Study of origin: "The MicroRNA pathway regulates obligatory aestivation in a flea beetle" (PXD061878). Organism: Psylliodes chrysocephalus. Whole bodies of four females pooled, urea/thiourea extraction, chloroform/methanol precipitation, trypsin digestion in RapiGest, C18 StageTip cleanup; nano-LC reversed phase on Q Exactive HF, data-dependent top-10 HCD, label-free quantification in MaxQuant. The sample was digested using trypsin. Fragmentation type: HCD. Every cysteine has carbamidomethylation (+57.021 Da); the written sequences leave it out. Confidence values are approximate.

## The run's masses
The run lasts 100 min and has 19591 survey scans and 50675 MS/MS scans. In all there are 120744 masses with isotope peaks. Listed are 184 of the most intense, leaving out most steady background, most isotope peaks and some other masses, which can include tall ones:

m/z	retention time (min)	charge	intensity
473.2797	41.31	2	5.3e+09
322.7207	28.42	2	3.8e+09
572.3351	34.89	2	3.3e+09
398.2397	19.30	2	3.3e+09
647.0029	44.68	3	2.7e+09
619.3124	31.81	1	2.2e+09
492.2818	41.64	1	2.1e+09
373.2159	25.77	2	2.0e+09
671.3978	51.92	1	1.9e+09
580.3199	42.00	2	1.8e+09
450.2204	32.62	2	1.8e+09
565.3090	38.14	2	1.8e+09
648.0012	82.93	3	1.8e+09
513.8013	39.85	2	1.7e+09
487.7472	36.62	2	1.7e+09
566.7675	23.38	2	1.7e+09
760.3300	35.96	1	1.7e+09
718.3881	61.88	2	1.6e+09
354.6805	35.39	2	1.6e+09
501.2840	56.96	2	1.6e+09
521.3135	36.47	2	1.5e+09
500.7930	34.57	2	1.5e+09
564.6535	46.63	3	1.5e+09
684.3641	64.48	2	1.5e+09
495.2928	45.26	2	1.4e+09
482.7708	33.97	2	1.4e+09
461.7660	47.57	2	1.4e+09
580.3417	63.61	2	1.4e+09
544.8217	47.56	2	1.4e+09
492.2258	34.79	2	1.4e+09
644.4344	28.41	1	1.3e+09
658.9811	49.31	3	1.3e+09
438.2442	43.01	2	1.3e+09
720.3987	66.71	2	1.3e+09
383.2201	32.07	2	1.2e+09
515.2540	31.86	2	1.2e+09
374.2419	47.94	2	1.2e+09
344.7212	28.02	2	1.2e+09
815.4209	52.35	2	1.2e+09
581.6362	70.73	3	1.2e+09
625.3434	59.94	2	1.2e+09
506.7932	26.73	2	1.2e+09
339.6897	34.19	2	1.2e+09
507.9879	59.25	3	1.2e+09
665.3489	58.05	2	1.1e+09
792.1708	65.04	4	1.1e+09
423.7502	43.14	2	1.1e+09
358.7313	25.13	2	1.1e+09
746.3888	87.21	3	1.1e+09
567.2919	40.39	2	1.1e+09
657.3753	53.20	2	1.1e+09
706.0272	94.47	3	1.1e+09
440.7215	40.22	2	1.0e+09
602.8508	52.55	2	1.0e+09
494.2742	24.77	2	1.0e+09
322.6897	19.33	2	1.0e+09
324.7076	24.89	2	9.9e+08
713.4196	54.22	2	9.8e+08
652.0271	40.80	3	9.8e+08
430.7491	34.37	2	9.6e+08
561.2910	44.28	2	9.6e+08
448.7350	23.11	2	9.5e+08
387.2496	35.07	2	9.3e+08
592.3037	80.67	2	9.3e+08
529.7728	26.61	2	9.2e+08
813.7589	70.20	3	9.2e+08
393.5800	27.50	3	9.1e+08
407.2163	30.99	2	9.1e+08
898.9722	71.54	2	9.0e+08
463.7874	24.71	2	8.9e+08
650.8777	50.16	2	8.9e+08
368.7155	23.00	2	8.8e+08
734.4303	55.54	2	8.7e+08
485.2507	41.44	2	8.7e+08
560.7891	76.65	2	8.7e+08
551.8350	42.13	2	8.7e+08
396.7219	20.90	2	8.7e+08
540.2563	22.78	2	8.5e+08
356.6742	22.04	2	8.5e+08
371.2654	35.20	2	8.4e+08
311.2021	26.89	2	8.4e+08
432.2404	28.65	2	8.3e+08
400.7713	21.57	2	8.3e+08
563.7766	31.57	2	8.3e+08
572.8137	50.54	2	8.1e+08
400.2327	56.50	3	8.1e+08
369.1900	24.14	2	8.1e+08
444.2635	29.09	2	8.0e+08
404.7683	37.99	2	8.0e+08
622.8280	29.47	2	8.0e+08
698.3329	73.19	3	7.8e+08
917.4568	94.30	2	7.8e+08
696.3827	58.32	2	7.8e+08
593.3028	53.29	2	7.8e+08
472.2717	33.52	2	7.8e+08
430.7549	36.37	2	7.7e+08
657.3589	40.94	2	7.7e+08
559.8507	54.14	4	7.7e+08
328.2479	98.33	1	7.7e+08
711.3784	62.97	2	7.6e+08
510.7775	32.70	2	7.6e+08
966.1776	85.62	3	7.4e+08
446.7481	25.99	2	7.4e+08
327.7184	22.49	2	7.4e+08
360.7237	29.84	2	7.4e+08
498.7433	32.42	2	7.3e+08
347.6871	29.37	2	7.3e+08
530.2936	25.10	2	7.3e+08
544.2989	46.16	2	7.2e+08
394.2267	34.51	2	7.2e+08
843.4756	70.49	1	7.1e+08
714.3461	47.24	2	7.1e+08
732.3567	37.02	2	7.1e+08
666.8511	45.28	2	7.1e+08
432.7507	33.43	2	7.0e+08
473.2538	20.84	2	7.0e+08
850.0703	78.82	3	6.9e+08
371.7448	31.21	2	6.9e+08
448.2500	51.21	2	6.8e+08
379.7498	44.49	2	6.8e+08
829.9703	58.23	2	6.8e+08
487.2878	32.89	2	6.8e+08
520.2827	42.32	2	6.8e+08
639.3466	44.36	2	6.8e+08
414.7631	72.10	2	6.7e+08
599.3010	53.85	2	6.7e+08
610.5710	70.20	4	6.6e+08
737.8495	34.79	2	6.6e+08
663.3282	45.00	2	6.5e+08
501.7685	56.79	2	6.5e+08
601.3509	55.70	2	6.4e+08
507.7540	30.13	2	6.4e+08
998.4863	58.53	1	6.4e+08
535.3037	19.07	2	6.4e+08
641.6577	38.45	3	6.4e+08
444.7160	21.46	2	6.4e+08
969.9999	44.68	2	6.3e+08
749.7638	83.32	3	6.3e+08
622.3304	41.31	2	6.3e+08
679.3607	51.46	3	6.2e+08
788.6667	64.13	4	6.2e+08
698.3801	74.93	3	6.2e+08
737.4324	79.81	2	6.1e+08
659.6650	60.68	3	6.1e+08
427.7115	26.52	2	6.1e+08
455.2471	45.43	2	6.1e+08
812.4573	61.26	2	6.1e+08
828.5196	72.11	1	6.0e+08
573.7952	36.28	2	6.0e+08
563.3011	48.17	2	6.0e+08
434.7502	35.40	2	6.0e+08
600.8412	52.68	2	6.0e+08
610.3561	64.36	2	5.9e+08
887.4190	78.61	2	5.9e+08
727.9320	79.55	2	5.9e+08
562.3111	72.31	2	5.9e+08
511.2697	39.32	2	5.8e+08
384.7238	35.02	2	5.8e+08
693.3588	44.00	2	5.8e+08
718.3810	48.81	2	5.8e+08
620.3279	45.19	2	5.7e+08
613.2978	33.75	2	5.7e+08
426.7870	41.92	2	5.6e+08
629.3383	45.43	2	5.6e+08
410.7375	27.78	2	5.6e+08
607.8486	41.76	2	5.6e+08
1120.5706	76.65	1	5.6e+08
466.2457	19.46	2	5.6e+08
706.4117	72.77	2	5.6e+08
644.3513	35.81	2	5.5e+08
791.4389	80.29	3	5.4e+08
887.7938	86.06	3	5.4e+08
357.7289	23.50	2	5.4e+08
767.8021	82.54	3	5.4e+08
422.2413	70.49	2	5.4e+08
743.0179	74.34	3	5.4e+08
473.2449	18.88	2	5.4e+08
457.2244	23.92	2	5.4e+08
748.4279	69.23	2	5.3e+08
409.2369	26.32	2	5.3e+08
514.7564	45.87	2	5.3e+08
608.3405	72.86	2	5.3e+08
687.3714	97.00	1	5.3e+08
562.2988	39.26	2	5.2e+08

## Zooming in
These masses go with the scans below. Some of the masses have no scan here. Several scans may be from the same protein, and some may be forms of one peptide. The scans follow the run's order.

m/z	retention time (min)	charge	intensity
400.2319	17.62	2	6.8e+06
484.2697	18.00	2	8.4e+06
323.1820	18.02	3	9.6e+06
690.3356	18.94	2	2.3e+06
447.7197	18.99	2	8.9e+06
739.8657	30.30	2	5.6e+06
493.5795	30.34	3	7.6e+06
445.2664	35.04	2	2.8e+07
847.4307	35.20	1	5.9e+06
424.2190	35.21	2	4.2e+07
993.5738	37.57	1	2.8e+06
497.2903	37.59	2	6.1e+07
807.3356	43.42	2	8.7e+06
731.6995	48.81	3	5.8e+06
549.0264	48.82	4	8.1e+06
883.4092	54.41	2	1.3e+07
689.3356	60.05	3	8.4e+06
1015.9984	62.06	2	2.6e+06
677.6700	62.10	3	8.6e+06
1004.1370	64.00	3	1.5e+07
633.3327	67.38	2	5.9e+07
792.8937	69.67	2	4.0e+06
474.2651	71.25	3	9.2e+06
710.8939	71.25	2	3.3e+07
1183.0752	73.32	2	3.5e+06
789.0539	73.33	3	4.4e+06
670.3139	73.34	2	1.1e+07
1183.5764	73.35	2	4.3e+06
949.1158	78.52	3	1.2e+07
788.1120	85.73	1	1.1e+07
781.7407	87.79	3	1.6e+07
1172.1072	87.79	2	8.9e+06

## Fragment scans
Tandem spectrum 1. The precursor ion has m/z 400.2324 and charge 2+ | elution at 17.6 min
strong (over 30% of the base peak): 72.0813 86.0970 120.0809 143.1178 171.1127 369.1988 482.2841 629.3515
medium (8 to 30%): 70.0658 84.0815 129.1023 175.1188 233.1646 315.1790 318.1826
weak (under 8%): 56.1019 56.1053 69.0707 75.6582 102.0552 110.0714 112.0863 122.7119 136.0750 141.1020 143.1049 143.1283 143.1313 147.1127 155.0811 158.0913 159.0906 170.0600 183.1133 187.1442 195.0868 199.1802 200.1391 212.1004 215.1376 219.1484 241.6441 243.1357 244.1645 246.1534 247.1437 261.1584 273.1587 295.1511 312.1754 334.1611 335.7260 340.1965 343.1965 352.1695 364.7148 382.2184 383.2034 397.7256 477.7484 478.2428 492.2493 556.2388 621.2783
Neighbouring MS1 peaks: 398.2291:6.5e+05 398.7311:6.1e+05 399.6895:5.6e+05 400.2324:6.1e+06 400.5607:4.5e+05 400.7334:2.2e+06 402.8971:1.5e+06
Best hit: AVFLGHR
Probability: 99%
Next best: none close
Labelled peaks:
143.12: a2
369.20: y3
120.08: immonium F
86.10: immonium L/I
171.11: b2
629.35: y5
482.28: y4
72.08: immonium V
315.18: y5^2
175.12: y1
233.16: int FL-28
318.18: b3
219.15: int VF-28
241.64: y4^2
261.16: int FL
312.18: y2
364.71: y6^2
247.14: int VF
110.07: immonium H
112.09: immonium R-17
352.17: y3-17
158.09: y1-17
295.15: y2-17
195.09: int GH

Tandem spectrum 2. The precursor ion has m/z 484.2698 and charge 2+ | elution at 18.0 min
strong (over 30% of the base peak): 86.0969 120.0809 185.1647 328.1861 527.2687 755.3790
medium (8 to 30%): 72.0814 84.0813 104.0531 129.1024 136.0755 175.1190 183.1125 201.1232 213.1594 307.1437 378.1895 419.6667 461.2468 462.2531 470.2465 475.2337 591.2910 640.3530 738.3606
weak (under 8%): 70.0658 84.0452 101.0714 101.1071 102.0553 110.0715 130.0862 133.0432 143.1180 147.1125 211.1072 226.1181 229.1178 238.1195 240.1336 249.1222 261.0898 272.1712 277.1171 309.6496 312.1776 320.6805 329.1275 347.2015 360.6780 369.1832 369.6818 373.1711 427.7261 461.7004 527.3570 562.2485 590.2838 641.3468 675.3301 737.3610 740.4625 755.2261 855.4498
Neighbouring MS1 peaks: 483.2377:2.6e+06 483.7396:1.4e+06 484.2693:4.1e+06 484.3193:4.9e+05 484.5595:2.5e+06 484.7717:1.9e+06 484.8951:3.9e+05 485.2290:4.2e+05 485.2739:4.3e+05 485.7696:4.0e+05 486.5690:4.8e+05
Best hit: LVDLGSAHR
Probability: 99%
Next best: none close
Labelled peaks:
185.16: a2
86.10: immonium L/I
755.38: y7
527.27: y5
328.19: b3
201.12: int DL-28
213.16: b2
72.08: immonium V
175.12: y1
640.35: y6
378.19: y7^2
470.25: y4
737.36: y7-18
229.12: int DL
427.73: y8^2
320.68: y6^2
369.68: y7-17^2
110.07: immonium H
312.18: y2
373.17: int DLGS

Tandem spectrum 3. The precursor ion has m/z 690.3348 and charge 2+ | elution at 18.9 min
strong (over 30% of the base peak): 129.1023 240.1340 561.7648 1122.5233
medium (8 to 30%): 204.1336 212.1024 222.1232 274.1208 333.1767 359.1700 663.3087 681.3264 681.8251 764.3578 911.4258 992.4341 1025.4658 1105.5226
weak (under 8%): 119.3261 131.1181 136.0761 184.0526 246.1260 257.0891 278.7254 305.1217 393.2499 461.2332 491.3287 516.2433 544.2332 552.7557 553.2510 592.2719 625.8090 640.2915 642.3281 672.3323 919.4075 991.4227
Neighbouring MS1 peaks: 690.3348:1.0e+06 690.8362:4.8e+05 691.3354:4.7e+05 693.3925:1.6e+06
Best hit: EKPNFTAMQEGK
Probability: 99%
Next best: none close
Labelled peaks:
129.10: y1-18
240.13: b2-18
1122.52: y10
561.76: y10^2
681.83: precursor-17^2
204.13: y2
681.33: precursor-18^2
911.43: y8
764.36: y7
212.10: int PN
663.31: y6
359.17: int PNF
333.18: y3
1025.47: y9
625.81: y11^2
592.27: y5
553.25: y10-17^2
552.76: y10-18^2
461.23: y4

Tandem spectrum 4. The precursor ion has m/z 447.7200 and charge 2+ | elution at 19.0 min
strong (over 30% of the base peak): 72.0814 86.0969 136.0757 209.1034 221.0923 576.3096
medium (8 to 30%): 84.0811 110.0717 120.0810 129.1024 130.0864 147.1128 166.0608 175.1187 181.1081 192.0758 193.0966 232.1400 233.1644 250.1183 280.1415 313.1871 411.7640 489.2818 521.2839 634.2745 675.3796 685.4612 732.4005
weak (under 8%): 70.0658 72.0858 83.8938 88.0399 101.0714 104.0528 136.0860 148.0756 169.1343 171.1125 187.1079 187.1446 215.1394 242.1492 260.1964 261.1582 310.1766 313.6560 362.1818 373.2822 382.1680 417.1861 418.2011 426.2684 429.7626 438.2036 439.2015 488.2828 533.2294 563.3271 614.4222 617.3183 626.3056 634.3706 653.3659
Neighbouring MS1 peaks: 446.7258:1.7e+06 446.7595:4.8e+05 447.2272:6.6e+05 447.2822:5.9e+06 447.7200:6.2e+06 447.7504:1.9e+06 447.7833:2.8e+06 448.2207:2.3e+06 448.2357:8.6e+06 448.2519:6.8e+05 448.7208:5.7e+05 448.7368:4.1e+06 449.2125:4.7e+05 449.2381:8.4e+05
Best hit: IFTDADGR
Probability: 70%
Next best: none close
Labelled peaks:
86.10: immonium L/I
233.16: a2
120.08: immonium F
634.27: y6
232.14: y2
175.12: y1
418.20: y4
261.16: b2
382.17: y7-18^2
88.04: immonium D
533.23: y5
439.20: precursor-17^2

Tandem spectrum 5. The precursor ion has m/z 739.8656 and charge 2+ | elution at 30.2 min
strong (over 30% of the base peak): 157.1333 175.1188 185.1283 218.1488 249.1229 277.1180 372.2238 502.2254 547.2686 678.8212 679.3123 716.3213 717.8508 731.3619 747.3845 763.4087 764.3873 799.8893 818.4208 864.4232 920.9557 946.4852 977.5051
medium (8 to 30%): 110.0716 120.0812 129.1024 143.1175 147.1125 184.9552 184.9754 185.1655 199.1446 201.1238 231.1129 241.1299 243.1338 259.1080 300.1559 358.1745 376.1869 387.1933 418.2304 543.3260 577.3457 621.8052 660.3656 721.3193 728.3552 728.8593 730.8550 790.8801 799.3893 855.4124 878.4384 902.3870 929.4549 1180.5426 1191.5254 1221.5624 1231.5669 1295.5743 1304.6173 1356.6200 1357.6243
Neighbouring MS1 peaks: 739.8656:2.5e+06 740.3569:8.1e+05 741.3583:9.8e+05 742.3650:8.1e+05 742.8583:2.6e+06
Best hit: TREDVDGEFAALR
Probability: 99%
Next best: none close
Labelled peaks:
763.41: y7
716.32: b6
175.12: y1
502.23: b4
977.51: y9
731.36: precursor-18^2 isotope
902.39: b8
730.86: precursor-18^2
241.13: b2-17
120.08: immonium F
878.44: y8
577.35: y5
1191.53: b11
1304.62: b12

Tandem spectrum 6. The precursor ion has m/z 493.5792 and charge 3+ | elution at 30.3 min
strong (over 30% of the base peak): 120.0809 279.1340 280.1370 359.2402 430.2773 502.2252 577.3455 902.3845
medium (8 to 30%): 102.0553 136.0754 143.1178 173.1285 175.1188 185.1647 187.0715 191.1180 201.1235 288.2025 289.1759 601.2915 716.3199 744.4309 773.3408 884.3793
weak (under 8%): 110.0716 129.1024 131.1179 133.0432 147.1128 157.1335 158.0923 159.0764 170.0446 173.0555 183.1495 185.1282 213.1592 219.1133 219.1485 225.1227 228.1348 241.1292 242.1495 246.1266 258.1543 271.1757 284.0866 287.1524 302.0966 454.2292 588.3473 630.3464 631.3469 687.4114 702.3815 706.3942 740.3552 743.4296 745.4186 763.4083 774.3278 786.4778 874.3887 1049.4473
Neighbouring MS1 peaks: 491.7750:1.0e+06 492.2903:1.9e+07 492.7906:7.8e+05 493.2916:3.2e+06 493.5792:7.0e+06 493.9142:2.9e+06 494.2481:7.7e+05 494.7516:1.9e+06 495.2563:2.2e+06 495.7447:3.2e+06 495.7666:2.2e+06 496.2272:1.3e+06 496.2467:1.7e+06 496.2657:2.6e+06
Same neutral mass as scan 5, at another charge and at about the same time. Recurring here: that scan's b4, b6, b8, y1, y5 and y7.
Best hit: TREDVDGEFAALR
Probability: 99%
Next best: none close
Labelled peaks:
120.08: immonium F
430.28: y4
577.35: y5
359.24: y3
902.38: b8
502.23: b4
773.34: b7
175.12: y1
716.32: b6
601.29: b5
102.06: immonium E
288.20: y2
187.07: int GE
289.18: y5^2
191.12: int FA-28
884.38: b8-18
763.41: y7
874.39: a8
219.11: int FA
173.06: int DG
185.13: int AL
157.13: int AL-28
271.18: y2-17
284.09: int DGE-18
159.08: int GE-28
302.10: int DGE
258.15: b2
158.09: y1-17
241.13: b2-17
706.39: y6
1049.45: b9

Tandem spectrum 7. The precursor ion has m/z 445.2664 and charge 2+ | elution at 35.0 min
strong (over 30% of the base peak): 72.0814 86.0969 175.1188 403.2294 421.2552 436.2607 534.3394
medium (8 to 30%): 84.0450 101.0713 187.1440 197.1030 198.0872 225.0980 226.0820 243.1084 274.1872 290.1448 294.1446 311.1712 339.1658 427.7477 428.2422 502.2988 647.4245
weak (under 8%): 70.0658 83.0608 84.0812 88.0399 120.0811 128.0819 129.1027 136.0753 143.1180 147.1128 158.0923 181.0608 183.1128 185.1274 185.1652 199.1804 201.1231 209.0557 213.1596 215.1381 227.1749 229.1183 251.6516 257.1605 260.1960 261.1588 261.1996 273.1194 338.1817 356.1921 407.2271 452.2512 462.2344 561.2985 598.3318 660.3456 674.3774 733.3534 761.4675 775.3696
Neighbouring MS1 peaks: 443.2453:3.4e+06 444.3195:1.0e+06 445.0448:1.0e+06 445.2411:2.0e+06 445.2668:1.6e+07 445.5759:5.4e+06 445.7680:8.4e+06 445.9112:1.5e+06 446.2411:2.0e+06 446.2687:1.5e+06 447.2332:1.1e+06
Best hit: QNILFVR
Probability: 98%
Next best: none close
Labelled peaks:
86.10: immonium L/I
436.26: precursor-18^2
421.26: y3
534.34: y4
72.08: immonium V
175.12: y1
225.10: b2-18
274.19: y2
647.42: y5
226.08: b2-17
339.17: b3-17
243.11: b2
101.07: a1
84.05: immonium Q-17
338.18: b3-18
120.08: immonium F
199.18: int IL-28
257.16: y2-17
761.47: y6
158.09: y1-17
452.25: b4-17
227.17: int IL
261.16: int LF
356.19: b3
598.33: b5-18
Likely co-fragmented peptide: KFADVGDVVIDR, charge 3, m/z 445.24; its peaks: y2 290.14, y3 403.23, b4 462.23, y4 502.30, b5 561.30, b7 733.35

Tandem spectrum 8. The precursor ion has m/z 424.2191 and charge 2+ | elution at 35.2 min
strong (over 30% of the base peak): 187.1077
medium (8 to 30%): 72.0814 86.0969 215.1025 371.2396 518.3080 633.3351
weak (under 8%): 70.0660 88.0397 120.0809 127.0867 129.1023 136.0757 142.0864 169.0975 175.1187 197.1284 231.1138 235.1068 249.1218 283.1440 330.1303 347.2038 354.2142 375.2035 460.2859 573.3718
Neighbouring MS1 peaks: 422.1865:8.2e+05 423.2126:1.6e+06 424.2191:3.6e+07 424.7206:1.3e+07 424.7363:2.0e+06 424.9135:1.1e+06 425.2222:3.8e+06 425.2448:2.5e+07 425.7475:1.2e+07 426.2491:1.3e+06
Best hit: DVDFPVR
Probability: 95%
Next best: none close
Labelled peaks:
187.11: a2
633.34: y5
371.24: y3
215.10: b2
518.31: y4
72.08: immonium V
175.12: y1
120.08: immonium F
330.13: b3
354.21: y3-17
70.07: immonium P
88.04: a1
197.13: int PV

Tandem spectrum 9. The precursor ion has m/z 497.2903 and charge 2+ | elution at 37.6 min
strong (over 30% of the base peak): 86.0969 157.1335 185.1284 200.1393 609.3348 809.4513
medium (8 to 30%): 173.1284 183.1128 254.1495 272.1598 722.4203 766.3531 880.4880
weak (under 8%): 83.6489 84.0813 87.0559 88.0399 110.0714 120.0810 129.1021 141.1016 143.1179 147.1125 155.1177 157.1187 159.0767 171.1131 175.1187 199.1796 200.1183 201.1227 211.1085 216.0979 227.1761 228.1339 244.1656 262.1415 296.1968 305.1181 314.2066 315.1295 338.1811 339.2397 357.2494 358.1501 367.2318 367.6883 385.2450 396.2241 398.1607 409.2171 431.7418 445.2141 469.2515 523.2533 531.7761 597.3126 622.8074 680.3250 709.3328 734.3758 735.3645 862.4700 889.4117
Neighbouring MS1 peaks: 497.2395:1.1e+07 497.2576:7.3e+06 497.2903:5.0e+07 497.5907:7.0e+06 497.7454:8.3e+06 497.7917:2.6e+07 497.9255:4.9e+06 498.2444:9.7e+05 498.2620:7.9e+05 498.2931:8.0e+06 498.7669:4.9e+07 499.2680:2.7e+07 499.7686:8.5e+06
Best hit: IASLLSAYR
Probability: 99%
Next best: none close
Labelled peaks:
86.10: immonium L/I
809.45: y7
185.13: b2
157.13: a2
609.33: y5
880.49: y8
272.16: b3
254.15: b3-18
173.13: int SL-28
183.11: int SL-18
722.42: y6
409.22: y3
175.12: y1
201.12: int SL
367.23: b4-18
385.25: b4
357.25: a4
431.74: y8-18^2
396.22: y7-18^2
314.21: int SLL
862.47: y8-18
159.08: int AS
244.17: a3
338.18: y2
199.18: int LL-28
296.20: int SLL-18
227.18: int LL

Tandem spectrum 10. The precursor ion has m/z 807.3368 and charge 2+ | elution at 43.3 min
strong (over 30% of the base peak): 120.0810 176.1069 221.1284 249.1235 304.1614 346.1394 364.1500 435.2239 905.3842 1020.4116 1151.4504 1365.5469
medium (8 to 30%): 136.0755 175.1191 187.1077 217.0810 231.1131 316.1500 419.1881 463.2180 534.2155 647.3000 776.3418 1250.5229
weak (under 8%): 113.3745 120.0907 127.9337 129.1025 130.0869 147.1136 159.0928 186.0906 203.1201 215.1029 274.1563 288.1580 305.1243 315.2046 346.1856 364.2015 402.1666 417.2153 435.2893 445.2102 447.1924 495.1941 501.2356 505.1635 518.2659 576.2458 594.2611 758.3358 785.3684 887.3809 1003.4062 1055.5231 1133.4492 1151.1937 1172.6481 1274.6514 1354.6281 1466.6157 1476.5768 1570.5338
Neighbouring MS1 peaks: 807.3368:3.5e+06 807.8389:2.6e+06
Best hit: FTDVMDEEIDDER
Probability: 99%
Next best: none close
Labelled peaks:
1151.45: y9
364.15: b3
1020.41: y8
304.16: y2
120.08: immonium F
346.14: b3-18
221.13: a2
1365.55: y11
435.22: a4
905.38: y7
249.12: b2
776.34: y6
647.30: y5
187.11: int DV-28
1250.52: y10
463.22: b4
231.11: b2-18
419.19: y3
534.22: y4
175.12: y1
316.15: int TDV
217.08: int TD
215.10: int DV
887.38: y7-18
594.26: b5
445.21: b4-18
447.19: int TDVM
505.16: int MDEE
758.34: y6-18
1133.45: y9-18
402.17: y3-17
576.25: b5-18

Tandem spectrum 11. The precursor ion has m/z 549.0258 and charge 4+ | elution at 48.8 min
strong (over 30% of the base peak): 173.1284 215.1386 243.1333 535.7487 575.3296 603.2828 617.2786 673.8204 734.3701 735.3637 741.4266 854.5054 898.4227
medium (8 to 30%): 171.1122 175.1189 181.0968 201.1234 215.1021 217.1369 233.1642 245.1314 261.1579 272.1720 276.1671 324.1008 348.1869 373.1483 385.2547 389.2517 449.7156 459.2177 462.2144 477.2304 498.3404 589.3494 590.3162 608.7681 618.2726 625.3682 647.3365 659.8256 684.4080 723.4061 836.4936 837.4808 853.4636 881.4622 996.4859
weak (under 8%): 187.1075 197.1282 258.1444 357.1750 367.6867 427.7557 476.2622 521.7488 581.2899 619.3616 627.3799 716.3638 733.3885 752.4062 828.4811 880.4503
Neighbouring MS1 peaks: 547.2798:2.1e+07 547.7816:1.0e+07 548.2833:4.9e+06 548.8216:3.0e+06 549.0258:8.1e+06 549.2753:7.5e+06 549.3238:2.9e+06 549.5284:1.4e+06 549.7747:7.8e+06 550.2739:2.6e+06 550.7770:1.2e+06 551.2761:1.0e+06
Best hit: KADNIDHEFYLISGLESNK
Probability: 99%
Next best: none close
Labelled peaks:
617.28: b10^2
734.37: y7
535.75: b9^2
673.82: b11^2
462.21: b8^2
647.34: y6
348.19: y3
477.23: y4
261.16: y2
459.22: y4-18
590.32: y5
608.77: b10-17^2
367.69: y7^2
258.14: int ISG
716.36: y7-18
Likely co-fragmented peptide: SLYCWLTR, charge 2, m/z 549.77; its peaks: y1 175.12, b2 201.12, y2 276.17, y3 389.25, y4 575.33, y5 735.36, y6 898.42

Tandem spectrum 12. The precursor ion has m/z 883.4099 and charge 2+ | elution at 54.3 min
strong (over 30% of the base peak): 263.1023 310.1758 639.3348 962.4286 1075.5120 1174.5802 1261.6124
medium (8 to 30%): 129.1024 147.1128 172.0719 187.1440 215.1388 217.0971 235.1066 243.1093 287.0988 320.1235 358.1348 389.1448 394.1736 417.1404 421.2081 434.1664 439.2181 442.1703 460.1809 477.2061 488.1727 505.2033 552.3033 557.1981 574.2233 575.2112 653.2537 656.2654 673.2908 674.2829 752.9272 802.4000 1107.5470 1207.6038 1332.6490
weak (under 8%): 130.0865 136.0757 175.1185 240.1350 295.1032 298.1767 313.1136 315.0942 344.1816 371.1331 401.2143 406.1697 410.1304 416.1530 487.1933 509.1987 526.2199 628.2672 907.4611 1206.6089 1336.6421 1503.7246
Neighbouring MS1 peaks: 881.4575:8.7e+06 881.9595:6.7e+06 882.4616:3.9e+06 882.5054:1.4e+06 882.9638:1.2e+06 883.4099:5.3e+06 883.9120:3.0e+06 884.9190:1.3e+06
Best hit: FDGNASVICYSLEYK
Probability: 99%
Next best: none close
Labelled peaks:
1075.51: y8
1261.61: y10
962.43: y7
1174.58: y9
263.10: b2
310.18: y2
639.33: y5
505.20: b5
802.40: y6
1332.65: y11
358.13: int DGNA
235.11: a2
439.22: y3
434.17: b4
287.10: int DGN
320.12: b3
552.30: y4
147.11: y1
421.21: y3-18
172.07: int GN
673.29: b7-18
129.10: y1-18
243.11: int GNA
417.14: b4-17
488.17: b5-17
674.28: b7-17
575.21: b6-17
574.22: b6-18
477.21: a5
1503.72: y13
136.08: immonium Y
130.09: y1-17
487.19: b5-18
416.15: b4-18
406.17: a4

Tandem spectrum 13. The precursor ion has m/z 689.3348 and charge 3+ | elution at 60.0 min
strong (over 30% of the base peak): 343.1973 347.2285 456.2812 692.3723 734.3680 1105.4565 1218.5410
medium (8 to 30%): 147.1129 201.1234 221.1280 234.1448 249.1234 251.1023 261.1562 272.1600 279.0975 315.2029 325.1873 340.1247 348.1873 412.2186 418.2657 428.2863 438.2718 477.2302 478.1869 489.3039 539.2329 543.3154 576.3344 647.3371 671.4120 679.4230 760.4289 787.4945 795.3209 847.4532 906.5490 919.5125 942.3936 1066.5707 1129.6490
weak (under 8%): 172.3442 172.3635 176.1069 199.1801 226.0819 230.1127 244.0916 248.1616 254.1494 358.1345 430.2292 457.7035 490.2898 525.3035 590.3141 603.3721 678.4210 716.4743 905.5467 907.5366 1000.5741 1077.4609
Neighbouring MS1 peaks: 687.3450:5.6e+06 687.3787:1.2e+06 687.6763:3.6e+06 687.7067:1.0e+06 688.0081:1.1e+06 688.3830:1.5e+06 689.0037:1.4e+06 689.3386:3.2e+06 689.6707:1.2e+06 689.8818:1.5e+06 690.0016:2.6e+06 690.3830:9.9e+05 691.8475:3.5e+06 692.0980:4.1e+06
Best hit: ADNIDHEFYLISGLESNK picked at isotope +1
Probability: 99%
Next best: none close
Labelled peaks:
734.37: y7
1105.46: b9
1218.54: b10
647.34: y6
847.45: y8
942.39: b8
348.19: y3
477.23: y4
795.32: b7
261.16: y2
147.11: y1
590.31: y5
230.11: y4-18^2
1077.46: a9

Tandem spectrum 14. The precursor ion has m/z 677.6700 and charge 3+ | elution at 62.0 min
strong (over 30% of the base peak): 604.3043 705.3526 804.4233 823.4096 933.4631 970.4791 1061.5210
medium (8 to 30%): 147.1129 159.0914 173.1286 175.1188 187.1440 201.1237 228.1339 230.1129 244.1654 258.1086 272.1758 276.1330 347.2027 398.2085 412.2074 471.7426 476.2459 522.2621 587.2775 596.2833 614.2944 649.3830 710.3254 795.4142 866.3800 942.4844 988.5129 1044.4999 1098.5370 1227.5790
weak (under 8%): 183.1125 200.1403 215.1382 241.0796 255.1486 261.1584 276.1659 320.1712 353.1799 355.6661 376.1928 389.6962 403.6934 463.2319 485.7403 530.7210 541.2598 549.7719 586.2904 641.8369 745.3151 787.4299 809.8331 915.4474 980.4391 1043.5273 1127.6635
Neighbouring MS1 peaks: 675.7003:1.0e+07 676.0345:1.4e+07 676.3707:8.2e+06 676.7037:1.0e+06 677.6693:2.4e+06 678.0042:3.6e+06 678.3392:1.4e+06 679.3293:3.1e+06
Best hit: YRFENLFQEVTQEATR
Probability: 99%
Next best: none close
Labelled peaks:
705.35: y6
823.41: b6
933.46: y8
804.42: y7
970.48: b7
1061.52: y9
604.30: y5
710.33: b5
476.25: y4
1227.58: b9
795.41: a6
347.20: y3
258.11: int QE
1044.50: y9-17
1098.54: b8
175.12: y1
614.29: b9^2
230.11: y4-17^2
276.13: int FQ
942.48: a7
201.12: int VT
173.13: int VT-28
522.26: y9-18^2
412.21: b6^2
596.28: b4
587.28: y5-17
228.13: int NL
276.17: y2
200.14: int NL-28
353.18: y6^2
485.74: b7^2
403.69: b6-17^2
183.11: int VT-18
915.45: y8-18
586.29: y5-18
320.17: b2
355.67: b5^2
549.77: b8^2
541.26: b8-17^2
261.16: int LF

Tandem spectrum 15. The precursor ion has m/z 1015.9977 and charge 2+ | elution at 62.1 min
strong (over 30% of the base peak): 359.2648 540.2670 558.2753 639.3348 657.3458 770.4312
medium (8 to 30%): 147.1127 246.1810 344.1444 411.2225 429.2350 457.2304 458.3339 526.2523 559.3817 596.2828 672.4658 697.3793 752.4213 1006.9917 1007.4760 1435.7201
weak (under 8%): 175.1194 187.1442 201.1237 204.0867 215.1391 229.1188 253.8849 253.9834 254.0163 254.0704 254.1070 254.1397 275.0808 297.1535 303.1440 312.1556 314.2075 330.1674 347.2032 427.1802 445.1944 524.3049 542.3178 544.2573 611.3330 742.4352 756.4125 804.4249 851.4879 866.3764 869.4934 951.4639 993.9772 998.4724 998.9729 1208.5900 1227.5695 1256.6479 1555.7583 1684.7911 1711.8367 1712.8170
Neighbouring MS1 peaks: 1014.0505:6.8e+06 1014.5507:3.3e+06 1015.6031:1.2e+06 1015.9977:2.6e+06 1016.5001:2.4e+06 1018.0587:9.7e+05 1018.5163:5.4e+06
Same neutral mass as scan 14, at another charge and at about the same time. The peaks in common include scan 14's b4, b9, y1, y3 and y7.
Best hit: YRFENLFQEVTQEATR
Probability: 90%
Next best: none close
Labelled peaks:
1007.48: precursor-17^2
1006.99: precursor-18^2
1435.72: y12
596.28: b4
175.12: y1
347.20: y3
1208.59: y10
1227.57: b9
303.14: b2-17
1711.84: y14
1555.76: b12
804.42: y7
1684.79: b13

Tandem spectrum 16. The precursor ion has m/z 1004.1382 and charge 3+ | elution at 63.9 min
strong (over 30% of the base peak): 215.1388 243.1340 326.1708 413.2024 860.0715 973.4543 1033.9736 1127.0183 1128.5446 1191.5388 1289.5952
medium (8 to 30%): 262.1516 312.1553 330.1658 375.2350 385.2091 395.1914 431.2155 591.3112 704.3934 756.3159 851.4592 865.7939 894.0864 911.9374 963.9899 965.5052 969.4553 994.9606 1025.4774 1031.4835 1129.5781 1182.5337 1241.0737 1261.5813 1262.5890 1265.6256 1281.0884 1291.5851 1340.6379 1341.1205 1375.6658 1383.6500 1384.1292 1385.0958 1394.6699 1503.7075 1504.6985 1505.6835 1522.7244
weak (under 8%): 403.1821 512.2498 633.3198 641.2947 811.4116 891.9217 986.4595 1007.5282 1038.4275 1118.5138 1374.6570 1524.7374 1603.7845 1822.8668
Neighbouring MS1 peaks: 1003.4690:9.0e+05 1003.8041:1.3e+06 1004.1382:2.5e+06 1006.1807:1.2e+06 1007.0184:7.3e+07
Best hit: LESTPVEWEDSNVQEHYNFISEISR picked at isotope +2
Probability: 99%
Next best: none close
Labelled peaks:
1289.60: y21^2
243.13: b2
1127.02: y18^2
1191.54: y19^2
215.14: a2
1033.97: y17^2
413.20: b4-18
326.17: int PVE
969.46: y16^2
591.31: y5
1383.65: y23^2
965.51: y8
911.94: y15^2
1281.09: y21-17^2
312.16: b3-18
1265.63: y10
330.17: b3
1522.72: y12
1504.70: y12-18
1394.67: y11
1182.53: y19-18^2
704.39: y6
1241.07: y20^2
756.32: int PVEWED
385.21: int STPV
1025.48: y17-17^2
851.46: y7
1505.68: y12-17
262.15: y2
375.24: y3
431.22: b4
1603.78: y13-18
633.32: y10^2
1118.51: y18-17^2
811.41: y13^2
512.25: int PVEW
641.29: int PVEWE
1822.87: y15

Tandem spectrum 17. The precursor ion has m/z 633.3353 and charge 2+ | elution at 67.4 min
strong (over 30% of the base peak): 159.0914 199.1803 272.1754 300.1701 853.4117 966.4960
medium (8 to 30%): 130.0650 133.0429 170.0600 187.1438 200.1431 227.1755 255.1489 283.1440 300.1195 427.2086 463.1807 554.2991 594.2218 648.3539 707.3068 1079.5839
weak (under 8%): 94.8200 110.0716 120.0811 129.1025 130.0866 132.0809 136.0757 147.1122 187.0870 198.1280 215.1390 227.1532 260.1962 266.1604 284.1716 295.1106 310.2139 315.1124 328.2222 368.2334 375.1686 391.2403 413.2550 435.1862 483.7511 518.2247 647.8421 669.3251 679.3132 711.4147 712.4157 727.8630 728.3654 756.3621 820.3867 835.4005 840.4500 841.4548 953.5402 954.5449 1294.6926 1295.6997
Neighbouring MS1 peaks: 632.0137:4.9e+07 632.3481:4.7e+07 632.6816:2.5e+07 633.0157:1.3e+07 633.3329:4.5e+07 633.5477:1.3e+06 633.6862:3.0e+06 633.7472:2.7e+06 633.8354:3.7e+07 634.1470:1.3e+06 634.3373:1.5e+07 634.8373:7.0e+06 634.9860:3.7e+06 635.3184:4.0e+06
Best hit: WLLPSDYMIK
Probability: 99%
Next best: none close
Labelled peaks:
272.18: a2
300.17: b2
853.41: y7
159.09: immonium W
966.50: y8
594.22: int PSDYM
427.21: y7^2
707.31: int PSDYMI
554.30: y4
463.18: int PSDY
300.12: int PSD
1079.58: y9
147.11: y1
129.10: y1-18
413.26: b3
391.24: y3
756.36: y6
483.75: y8^2
260.20: y2
130.09: y1-17
669.33: y5
136.08: immonium Y
295.11: int YM
835.40: y7-18
Likely co-fragmented peptide: LITICPGWIESNILHK, charge 3, m/z 632.01; its peaks: b2 227.18, y2 284.17, b3 328.22, y6 711.41, y7 840.45, y8 953.54

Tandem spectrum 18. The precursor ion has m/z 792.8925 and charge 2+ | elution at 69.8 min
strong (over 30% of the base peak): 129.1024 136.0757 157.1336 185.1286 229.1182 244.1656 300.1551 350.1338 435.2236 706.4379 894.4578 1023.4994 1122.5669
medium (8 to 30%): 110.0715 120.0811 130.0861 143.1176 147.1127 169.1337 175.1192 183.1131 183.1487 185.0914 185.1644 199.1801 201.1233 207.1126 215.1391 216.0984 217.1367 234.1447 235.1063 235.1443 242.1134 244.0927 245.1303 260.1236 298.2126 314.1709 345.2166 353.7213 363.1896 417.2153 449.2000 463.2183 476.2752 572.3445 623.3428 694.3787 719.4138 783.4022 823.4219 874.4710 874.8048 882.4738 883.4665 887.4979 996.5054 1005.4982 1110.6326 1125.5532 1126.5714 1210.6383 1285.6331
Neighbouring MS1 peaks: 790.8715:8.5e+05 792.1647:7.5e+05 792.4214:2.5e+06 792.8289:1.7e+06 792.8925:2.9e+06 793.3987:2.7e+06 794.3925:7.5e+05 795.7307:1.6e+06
Best hit: LDAYVEAEAFLESK
Probability: 99%
Next best: none close
Labelled peaks:
300.16: b3
136.08: immonium Y
229.12: b2
1023.50: y9
1122.57: y10
894.46: y8
129.10: y1-18
435.22: a4
350.13: int DAY
120.08: immonium F
201.12: a2
463.22: b4
235.11: int AY
234.14: y2
694.38: y6
207.11: int AY-28
476.28: y4
823.42: y7
623.34: y5
147.11: y1
130.09: y1-17
363.19: y3
1285.63: y11
449.20: int DAYV
1005.50: y9-18

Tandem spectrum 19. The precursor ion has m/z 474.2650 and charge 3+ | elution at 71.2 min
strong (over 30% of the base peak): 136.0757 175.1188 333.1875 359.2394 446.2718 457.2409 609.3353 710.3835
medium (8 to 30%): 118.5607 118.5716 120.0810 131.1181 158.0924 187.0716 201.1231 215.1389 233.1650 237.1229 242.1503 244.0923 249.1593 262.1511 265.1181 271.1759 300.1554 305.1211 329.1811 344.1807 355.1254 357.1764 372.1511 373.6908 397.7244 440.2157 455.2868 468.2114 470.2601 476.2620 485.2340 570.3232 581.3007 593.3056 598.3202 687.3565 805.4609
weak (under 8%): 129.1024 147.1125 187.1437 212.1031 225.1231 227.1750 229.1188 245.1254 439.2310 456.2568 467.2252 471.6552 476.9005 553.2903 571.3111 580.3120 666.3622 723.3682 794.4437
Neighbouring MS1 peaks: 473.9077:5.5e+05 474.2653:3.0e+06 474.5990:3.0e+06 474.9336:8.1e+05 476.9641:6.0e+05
Best hit: LQGADILTYLASR
Probability: 99%
Next best: none close
Labelled peaks:
710.38: y6
175.12: y1
446.27: y4
136.08: immonium Y
609.34: y5
333.19: y3
457.24: a5
598.32: b6
485.23: b5
237.12: int TY-28
271.18: a3
242.15: b2
805.46: y7-18
357.18: int GADI
262.15: y2
215.14: int LT
244.09: int GAD
468.21: b5-17
201.12: int DI-28
158.09: y1-17
372.15: int QGAD
300.16: int ADI
265.12: int TY
187.07: int AD
570.32: a6
245.13: y2-17
467.23: b5-18
225.12: b2-17
227.18: int IL
580.31: b6-18
187.14: int LT-28
229.12: int DI
794.44: b8-18

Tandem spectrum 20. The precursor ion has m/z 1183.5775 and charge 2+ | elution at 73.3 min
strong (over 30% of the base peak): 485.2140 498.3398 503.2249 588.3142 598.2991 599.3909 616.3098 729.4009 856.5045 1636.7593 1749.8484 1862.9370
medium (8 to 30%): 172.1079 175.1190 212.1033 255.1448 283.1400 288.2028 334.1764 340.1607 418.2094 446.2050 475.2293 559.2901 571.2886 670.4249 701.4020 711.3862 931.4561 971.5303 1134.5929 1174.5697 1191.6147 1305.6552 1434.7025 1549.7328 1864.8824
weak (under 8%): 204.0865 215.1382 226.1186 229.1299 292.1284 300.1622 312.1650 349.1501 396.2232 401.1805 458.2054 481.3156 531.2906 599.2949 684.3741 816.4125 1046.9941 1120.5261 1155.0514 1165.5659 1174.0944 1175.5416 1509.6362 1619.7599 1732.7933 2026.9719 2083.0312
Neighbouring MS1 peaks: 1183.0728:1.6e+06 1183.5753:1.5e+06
Best hit: GPGAGYIISDENGYDWATPIIR picked at isotope +1
Probability: 99%
Next best: none close
Labelled peaks:
1636.76: y14
498.34: y4
1749.85: y15
856.50: y7
616.31: b7
503.22: b6
588.31: a7
598.30: b7-18
599.39: y5
485.21: b6-18
729.40: b8
1862.94: y16
475.23: a6
1549.73: y13
1434.70: y12
175.12: y1
283.14: b4
670.42: y6
1191.61: y10
971.53: y8
1305.66: y11
340.16: b5
255.14: a4
701.40: a8
1174.57: precursor-17^2
212.10: b3
446.21: int PGAGY
711.39: b8-18
334.18: int GYI
288.20: y2
559.29: int PGAGYI
931.46: b10
1134.59: y9
2083.03: y18
481.32: y4-17
292.13: int AGY
226.12: int PGA
1509.64: b15
312.17: a5
349.15: int GAGY

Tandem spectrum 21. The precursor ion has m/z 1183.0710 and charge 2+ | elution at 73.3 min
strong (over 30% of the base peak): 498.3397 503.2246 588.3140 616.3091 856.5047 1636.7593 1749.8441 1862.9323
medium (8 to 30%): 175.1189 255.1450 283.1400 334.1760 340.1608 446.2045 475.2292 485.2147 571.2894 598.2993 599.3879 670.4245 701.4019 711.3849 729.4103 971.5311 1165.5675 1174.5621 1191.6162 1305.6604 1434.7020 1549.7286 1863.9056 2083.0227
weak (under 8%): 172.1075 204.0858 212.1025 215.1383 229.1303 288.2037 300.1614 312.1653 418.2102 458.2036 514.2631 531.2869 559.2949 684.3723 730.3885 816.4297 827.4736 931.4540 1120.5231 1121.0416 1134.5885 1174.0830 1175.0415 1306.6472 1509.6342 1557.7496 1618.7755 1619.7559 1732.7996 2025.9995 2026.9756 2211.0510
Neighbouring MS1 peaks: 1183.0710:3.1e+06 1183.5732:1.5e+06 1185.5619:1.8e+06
Best hit: GPGAGYIISDENGYDWATPIIR
Probability: 90%
Next best: none close
Labelled peaks:
1636.76: y14
1749.84: y15
498.34: y4
616.31: b7
856.50: y7
503.22: b6
588.31: a7
1862.93: y16
1549.73: y13
485.21: b6-18
598.30: b7-18
599.39: y5
1434.70: y12
475.23: a6
1191.62: y10
1305.66: y11
670.42: y6
175.12: y1
283.14: b4
971.53: y8
1174.56: precursor-17^2
255.15: a4
340.16: b5
711.38: b8-18
446.20: int PGAGY
2083.02: y18
334.18: int GYI
212.10: b3
2026.00: y17
931.45: b10
288.20: y2
1134.59: y9
816.43: b9
312.17: a5

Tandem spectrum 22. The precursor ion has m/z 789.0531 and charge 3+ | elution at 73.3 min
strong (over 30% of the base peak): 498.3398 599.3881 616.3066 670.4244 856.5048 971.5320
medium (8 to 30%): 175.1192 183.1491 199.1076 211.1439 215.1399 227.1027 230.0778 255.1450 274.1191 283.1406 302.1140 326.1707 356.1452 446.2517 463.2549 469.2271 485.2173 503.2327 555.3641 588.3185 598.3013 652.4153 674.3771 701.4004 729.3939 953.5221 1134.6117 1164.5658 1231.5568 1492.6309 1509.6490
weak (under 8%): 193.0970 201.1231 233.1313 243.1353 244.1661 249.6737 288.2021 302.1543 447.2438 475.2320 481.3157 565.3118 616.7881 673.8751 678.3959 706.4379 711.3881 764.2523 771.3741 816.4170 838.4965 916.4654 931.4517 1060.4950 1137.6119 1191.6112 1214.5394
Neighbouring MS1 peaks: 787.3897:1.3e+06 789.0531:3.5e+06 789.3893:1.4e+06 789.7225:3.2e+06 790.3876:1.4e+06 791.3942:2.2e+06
Same neutral mass as scan 21, at another charge and at about the same time. Recurring here: scan 21's y1, y2, y4, y5, y6, y7, y8 and y10.
Best hit: GPGAGYIISDENGYDWATPIIR
Probability: 99%
Next best: none close
Labelled peaks:
670.42: y6
599.39: y5
498.34: y4
971.53: y8
856.50: y7
616.31: b7
729.39: b8
1509.65: b15
175.12: y1
183.15: int PI-28
652.42: y6-18
588.32: a7
274.12: int DW-28
211.14: int PI
598.30: b7-18
255.15: a4
283.14: b4
485.22: b6-18
1231.56: b13
302.11: int DW
701.40: a8
953.52: y8-18
199.11: int TP
1492.63: b15-17
838.50: y7-18
1214.54: b13-17
711.39: b8-18
931.45: b10
1191.61: y10
288.20: y2
249.67: y4^2
1060.50: b11
201.12: int IS
481.32: y4-17

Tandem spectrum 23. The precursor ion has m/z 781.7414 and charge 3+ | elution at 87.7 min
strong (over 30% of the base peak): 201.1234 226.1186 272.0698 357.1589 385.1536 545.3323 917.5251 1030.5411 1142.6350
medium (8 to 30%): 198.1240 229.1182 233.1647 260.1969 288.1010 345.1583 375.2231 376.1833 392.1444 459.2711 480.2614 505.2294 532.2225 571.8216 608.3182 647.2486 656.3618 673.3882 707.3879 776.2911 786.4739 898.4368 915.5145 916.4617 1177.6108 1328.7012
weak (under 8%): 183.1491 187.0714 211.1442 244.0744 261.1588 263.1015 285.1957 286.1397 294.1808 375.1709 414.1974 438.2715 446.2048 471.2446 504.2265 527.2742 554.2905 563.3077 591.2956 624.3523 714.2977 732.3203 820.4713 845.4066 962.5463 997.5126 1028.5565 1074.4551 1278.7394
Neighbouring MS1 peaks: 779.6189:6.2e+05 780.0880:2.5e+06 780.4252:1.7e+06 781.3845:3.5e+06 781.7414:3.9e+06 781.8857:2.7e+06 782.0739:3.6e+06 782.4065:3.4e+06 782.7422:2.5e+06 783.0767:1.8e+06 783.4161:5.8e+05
Best hit: DLELTCLAVGEPQPIVQWFK
Probability: 99%
Next best: none close
Labelled peaks:
917.53: y7
1142.64: y9
357.16: int LTC-18
201.12: a2
571.82: y9^2
229.12: b2
707.39: y5
1328.70: y11
608.32: y4
480.26: y3
345.16: int CLA
898.44: b8-18
471.24: b4
845.41: b7
286.14: int VGE
438.27: int QPIV
563.31: y9-17^2
446.20: int TCLA
294.18: y2
624.35: int PIVQW
375.17: int LTC
591.30: y4-17
820.47: y6
1028.56: y8-17
732.32: b6

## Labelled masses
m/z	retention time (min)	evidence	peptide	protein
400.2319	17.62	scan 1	AVFLGHR	Obscurin (A0A9P0GAI6)
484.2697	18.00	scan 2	LVDLGSAHR	Obscurin (A0A9P0GAI6)
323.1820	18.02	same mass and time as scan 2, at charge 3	LVDLGSAHR	Obscurin (A0A9P0GAI6)
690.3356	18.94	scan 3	EKPNFTAMQEGK	Obscurin (A0A9P0GAI6)
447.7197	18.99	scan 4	IFTDADGR (uncertain)	Obscurin (A0A9P0GAI6), if the peptide is right
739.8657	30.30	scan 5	TREDVDGEFAALR	Obscurin (A0A9P0GAI6)
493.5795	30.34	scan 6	TREDVDGEFAALR	Obscurin (A0A9P0GAI6)
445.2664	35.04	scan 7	QNILFVR	Obscurin (A0A9P0GAI6)
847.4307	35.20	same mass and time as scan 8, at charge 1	DVDFPVR	Obscurin (A0A9P0GAI6)
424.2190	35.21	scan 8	DVDFPVR	Obscurin (A0A9P0GAI6)
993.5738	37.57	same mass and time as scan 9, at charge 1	IASLLSAYR	Obscurin (A0A9P0GAI6)
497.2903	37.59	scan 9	IASLLSAYR	Obscurin (A0A9P0GAI6)
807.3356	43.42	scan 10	FTDVMDEEIDDER	Obscurin (A0A9P0GAI6)
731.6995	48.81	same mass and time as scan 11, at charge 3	KADNIDHEFYLISGLESNK	Obscurin (A0A9P0GAI6)
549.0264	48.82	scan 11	KADNIDHEFYLISGLESNK	Obscurin (A0A9P0GAI6)
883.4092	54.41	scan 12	FDGNASVICYSLEYK	Obscurin (A0A9P0GAI6)
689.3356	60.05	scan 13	ADNIDHEFYLISGLESNK picked at isotope +1	Obscurin (A0A9P0GAI6)
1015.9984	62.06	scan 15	YRFENLFQEVTQEATR	Obscurin (A0A9P0GAI6)
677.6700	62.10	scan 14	YRFENLFQEVTQEATR	Obscurin (A0A9P0GAI6)
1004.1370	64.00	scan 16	LESTPVEWEDSNVQEHYNFISEISR picked at isotope +2	Obscurin (A0A9P0GAI6)
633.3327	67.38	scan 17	WLLPSDYMIK	Obscurin (A0A9P0GAI6)
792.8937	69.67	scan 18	LDAYVEAEAFLESK	Obscurin (A0A9P0GAI6)
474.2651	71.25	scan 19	LQGADILTYLASR	Obscurin (A0A9P0GAI6)
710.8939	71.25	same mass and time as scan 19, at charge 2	LQGADILTYLASR	Obscurin (A0A9P0GAI6)
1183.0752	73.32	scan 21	GPGAGYIISDENGYDWATPIIR	Obscurin (A0A9P0GAI6)
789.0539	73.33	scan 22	GPGAGYIISDENGYDWATPIIR	Obscurin (A0A9P0GAI6)
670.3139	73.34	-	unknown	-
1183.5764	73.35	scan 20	GPGAGYIISDENGYDWATPIIR picked at isotope +1	Obscurin (A0A9P0GAI6)
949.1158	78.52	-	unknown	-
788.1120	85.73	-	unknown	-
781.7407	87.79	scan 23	DLELTCLAVGEPQPIVQWFK	Obscurin (A0A9P0GAI6)
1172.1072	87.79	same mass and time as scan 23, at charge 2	DLELTCLAVGEPQPIVQWFK	Obscurin (A0A9P0GAI6)

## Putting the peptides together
- Scans 1, 2, 3, 5, 6, 7, 8, 9, 10, 11, 12, 13, 14, 15, 16, 17, 18, 19, 20, 21, 22 and 23: 18 peptides of Obscurin (PSYICH_LOCUS8494, A0A9P0GAI6). These scans cover residues 3418-3424, 3436-3457, 3462-3474, 3501-3514, 3524-3555, 3639-3653, 3663-3681, 3746-3770, 3799-3811, 3818-3826, 3838-3850, 3899-3907, 3967-3989, 4013-4022 and 4027-4033 of its 4074 residues. Scan 4 may belong here too.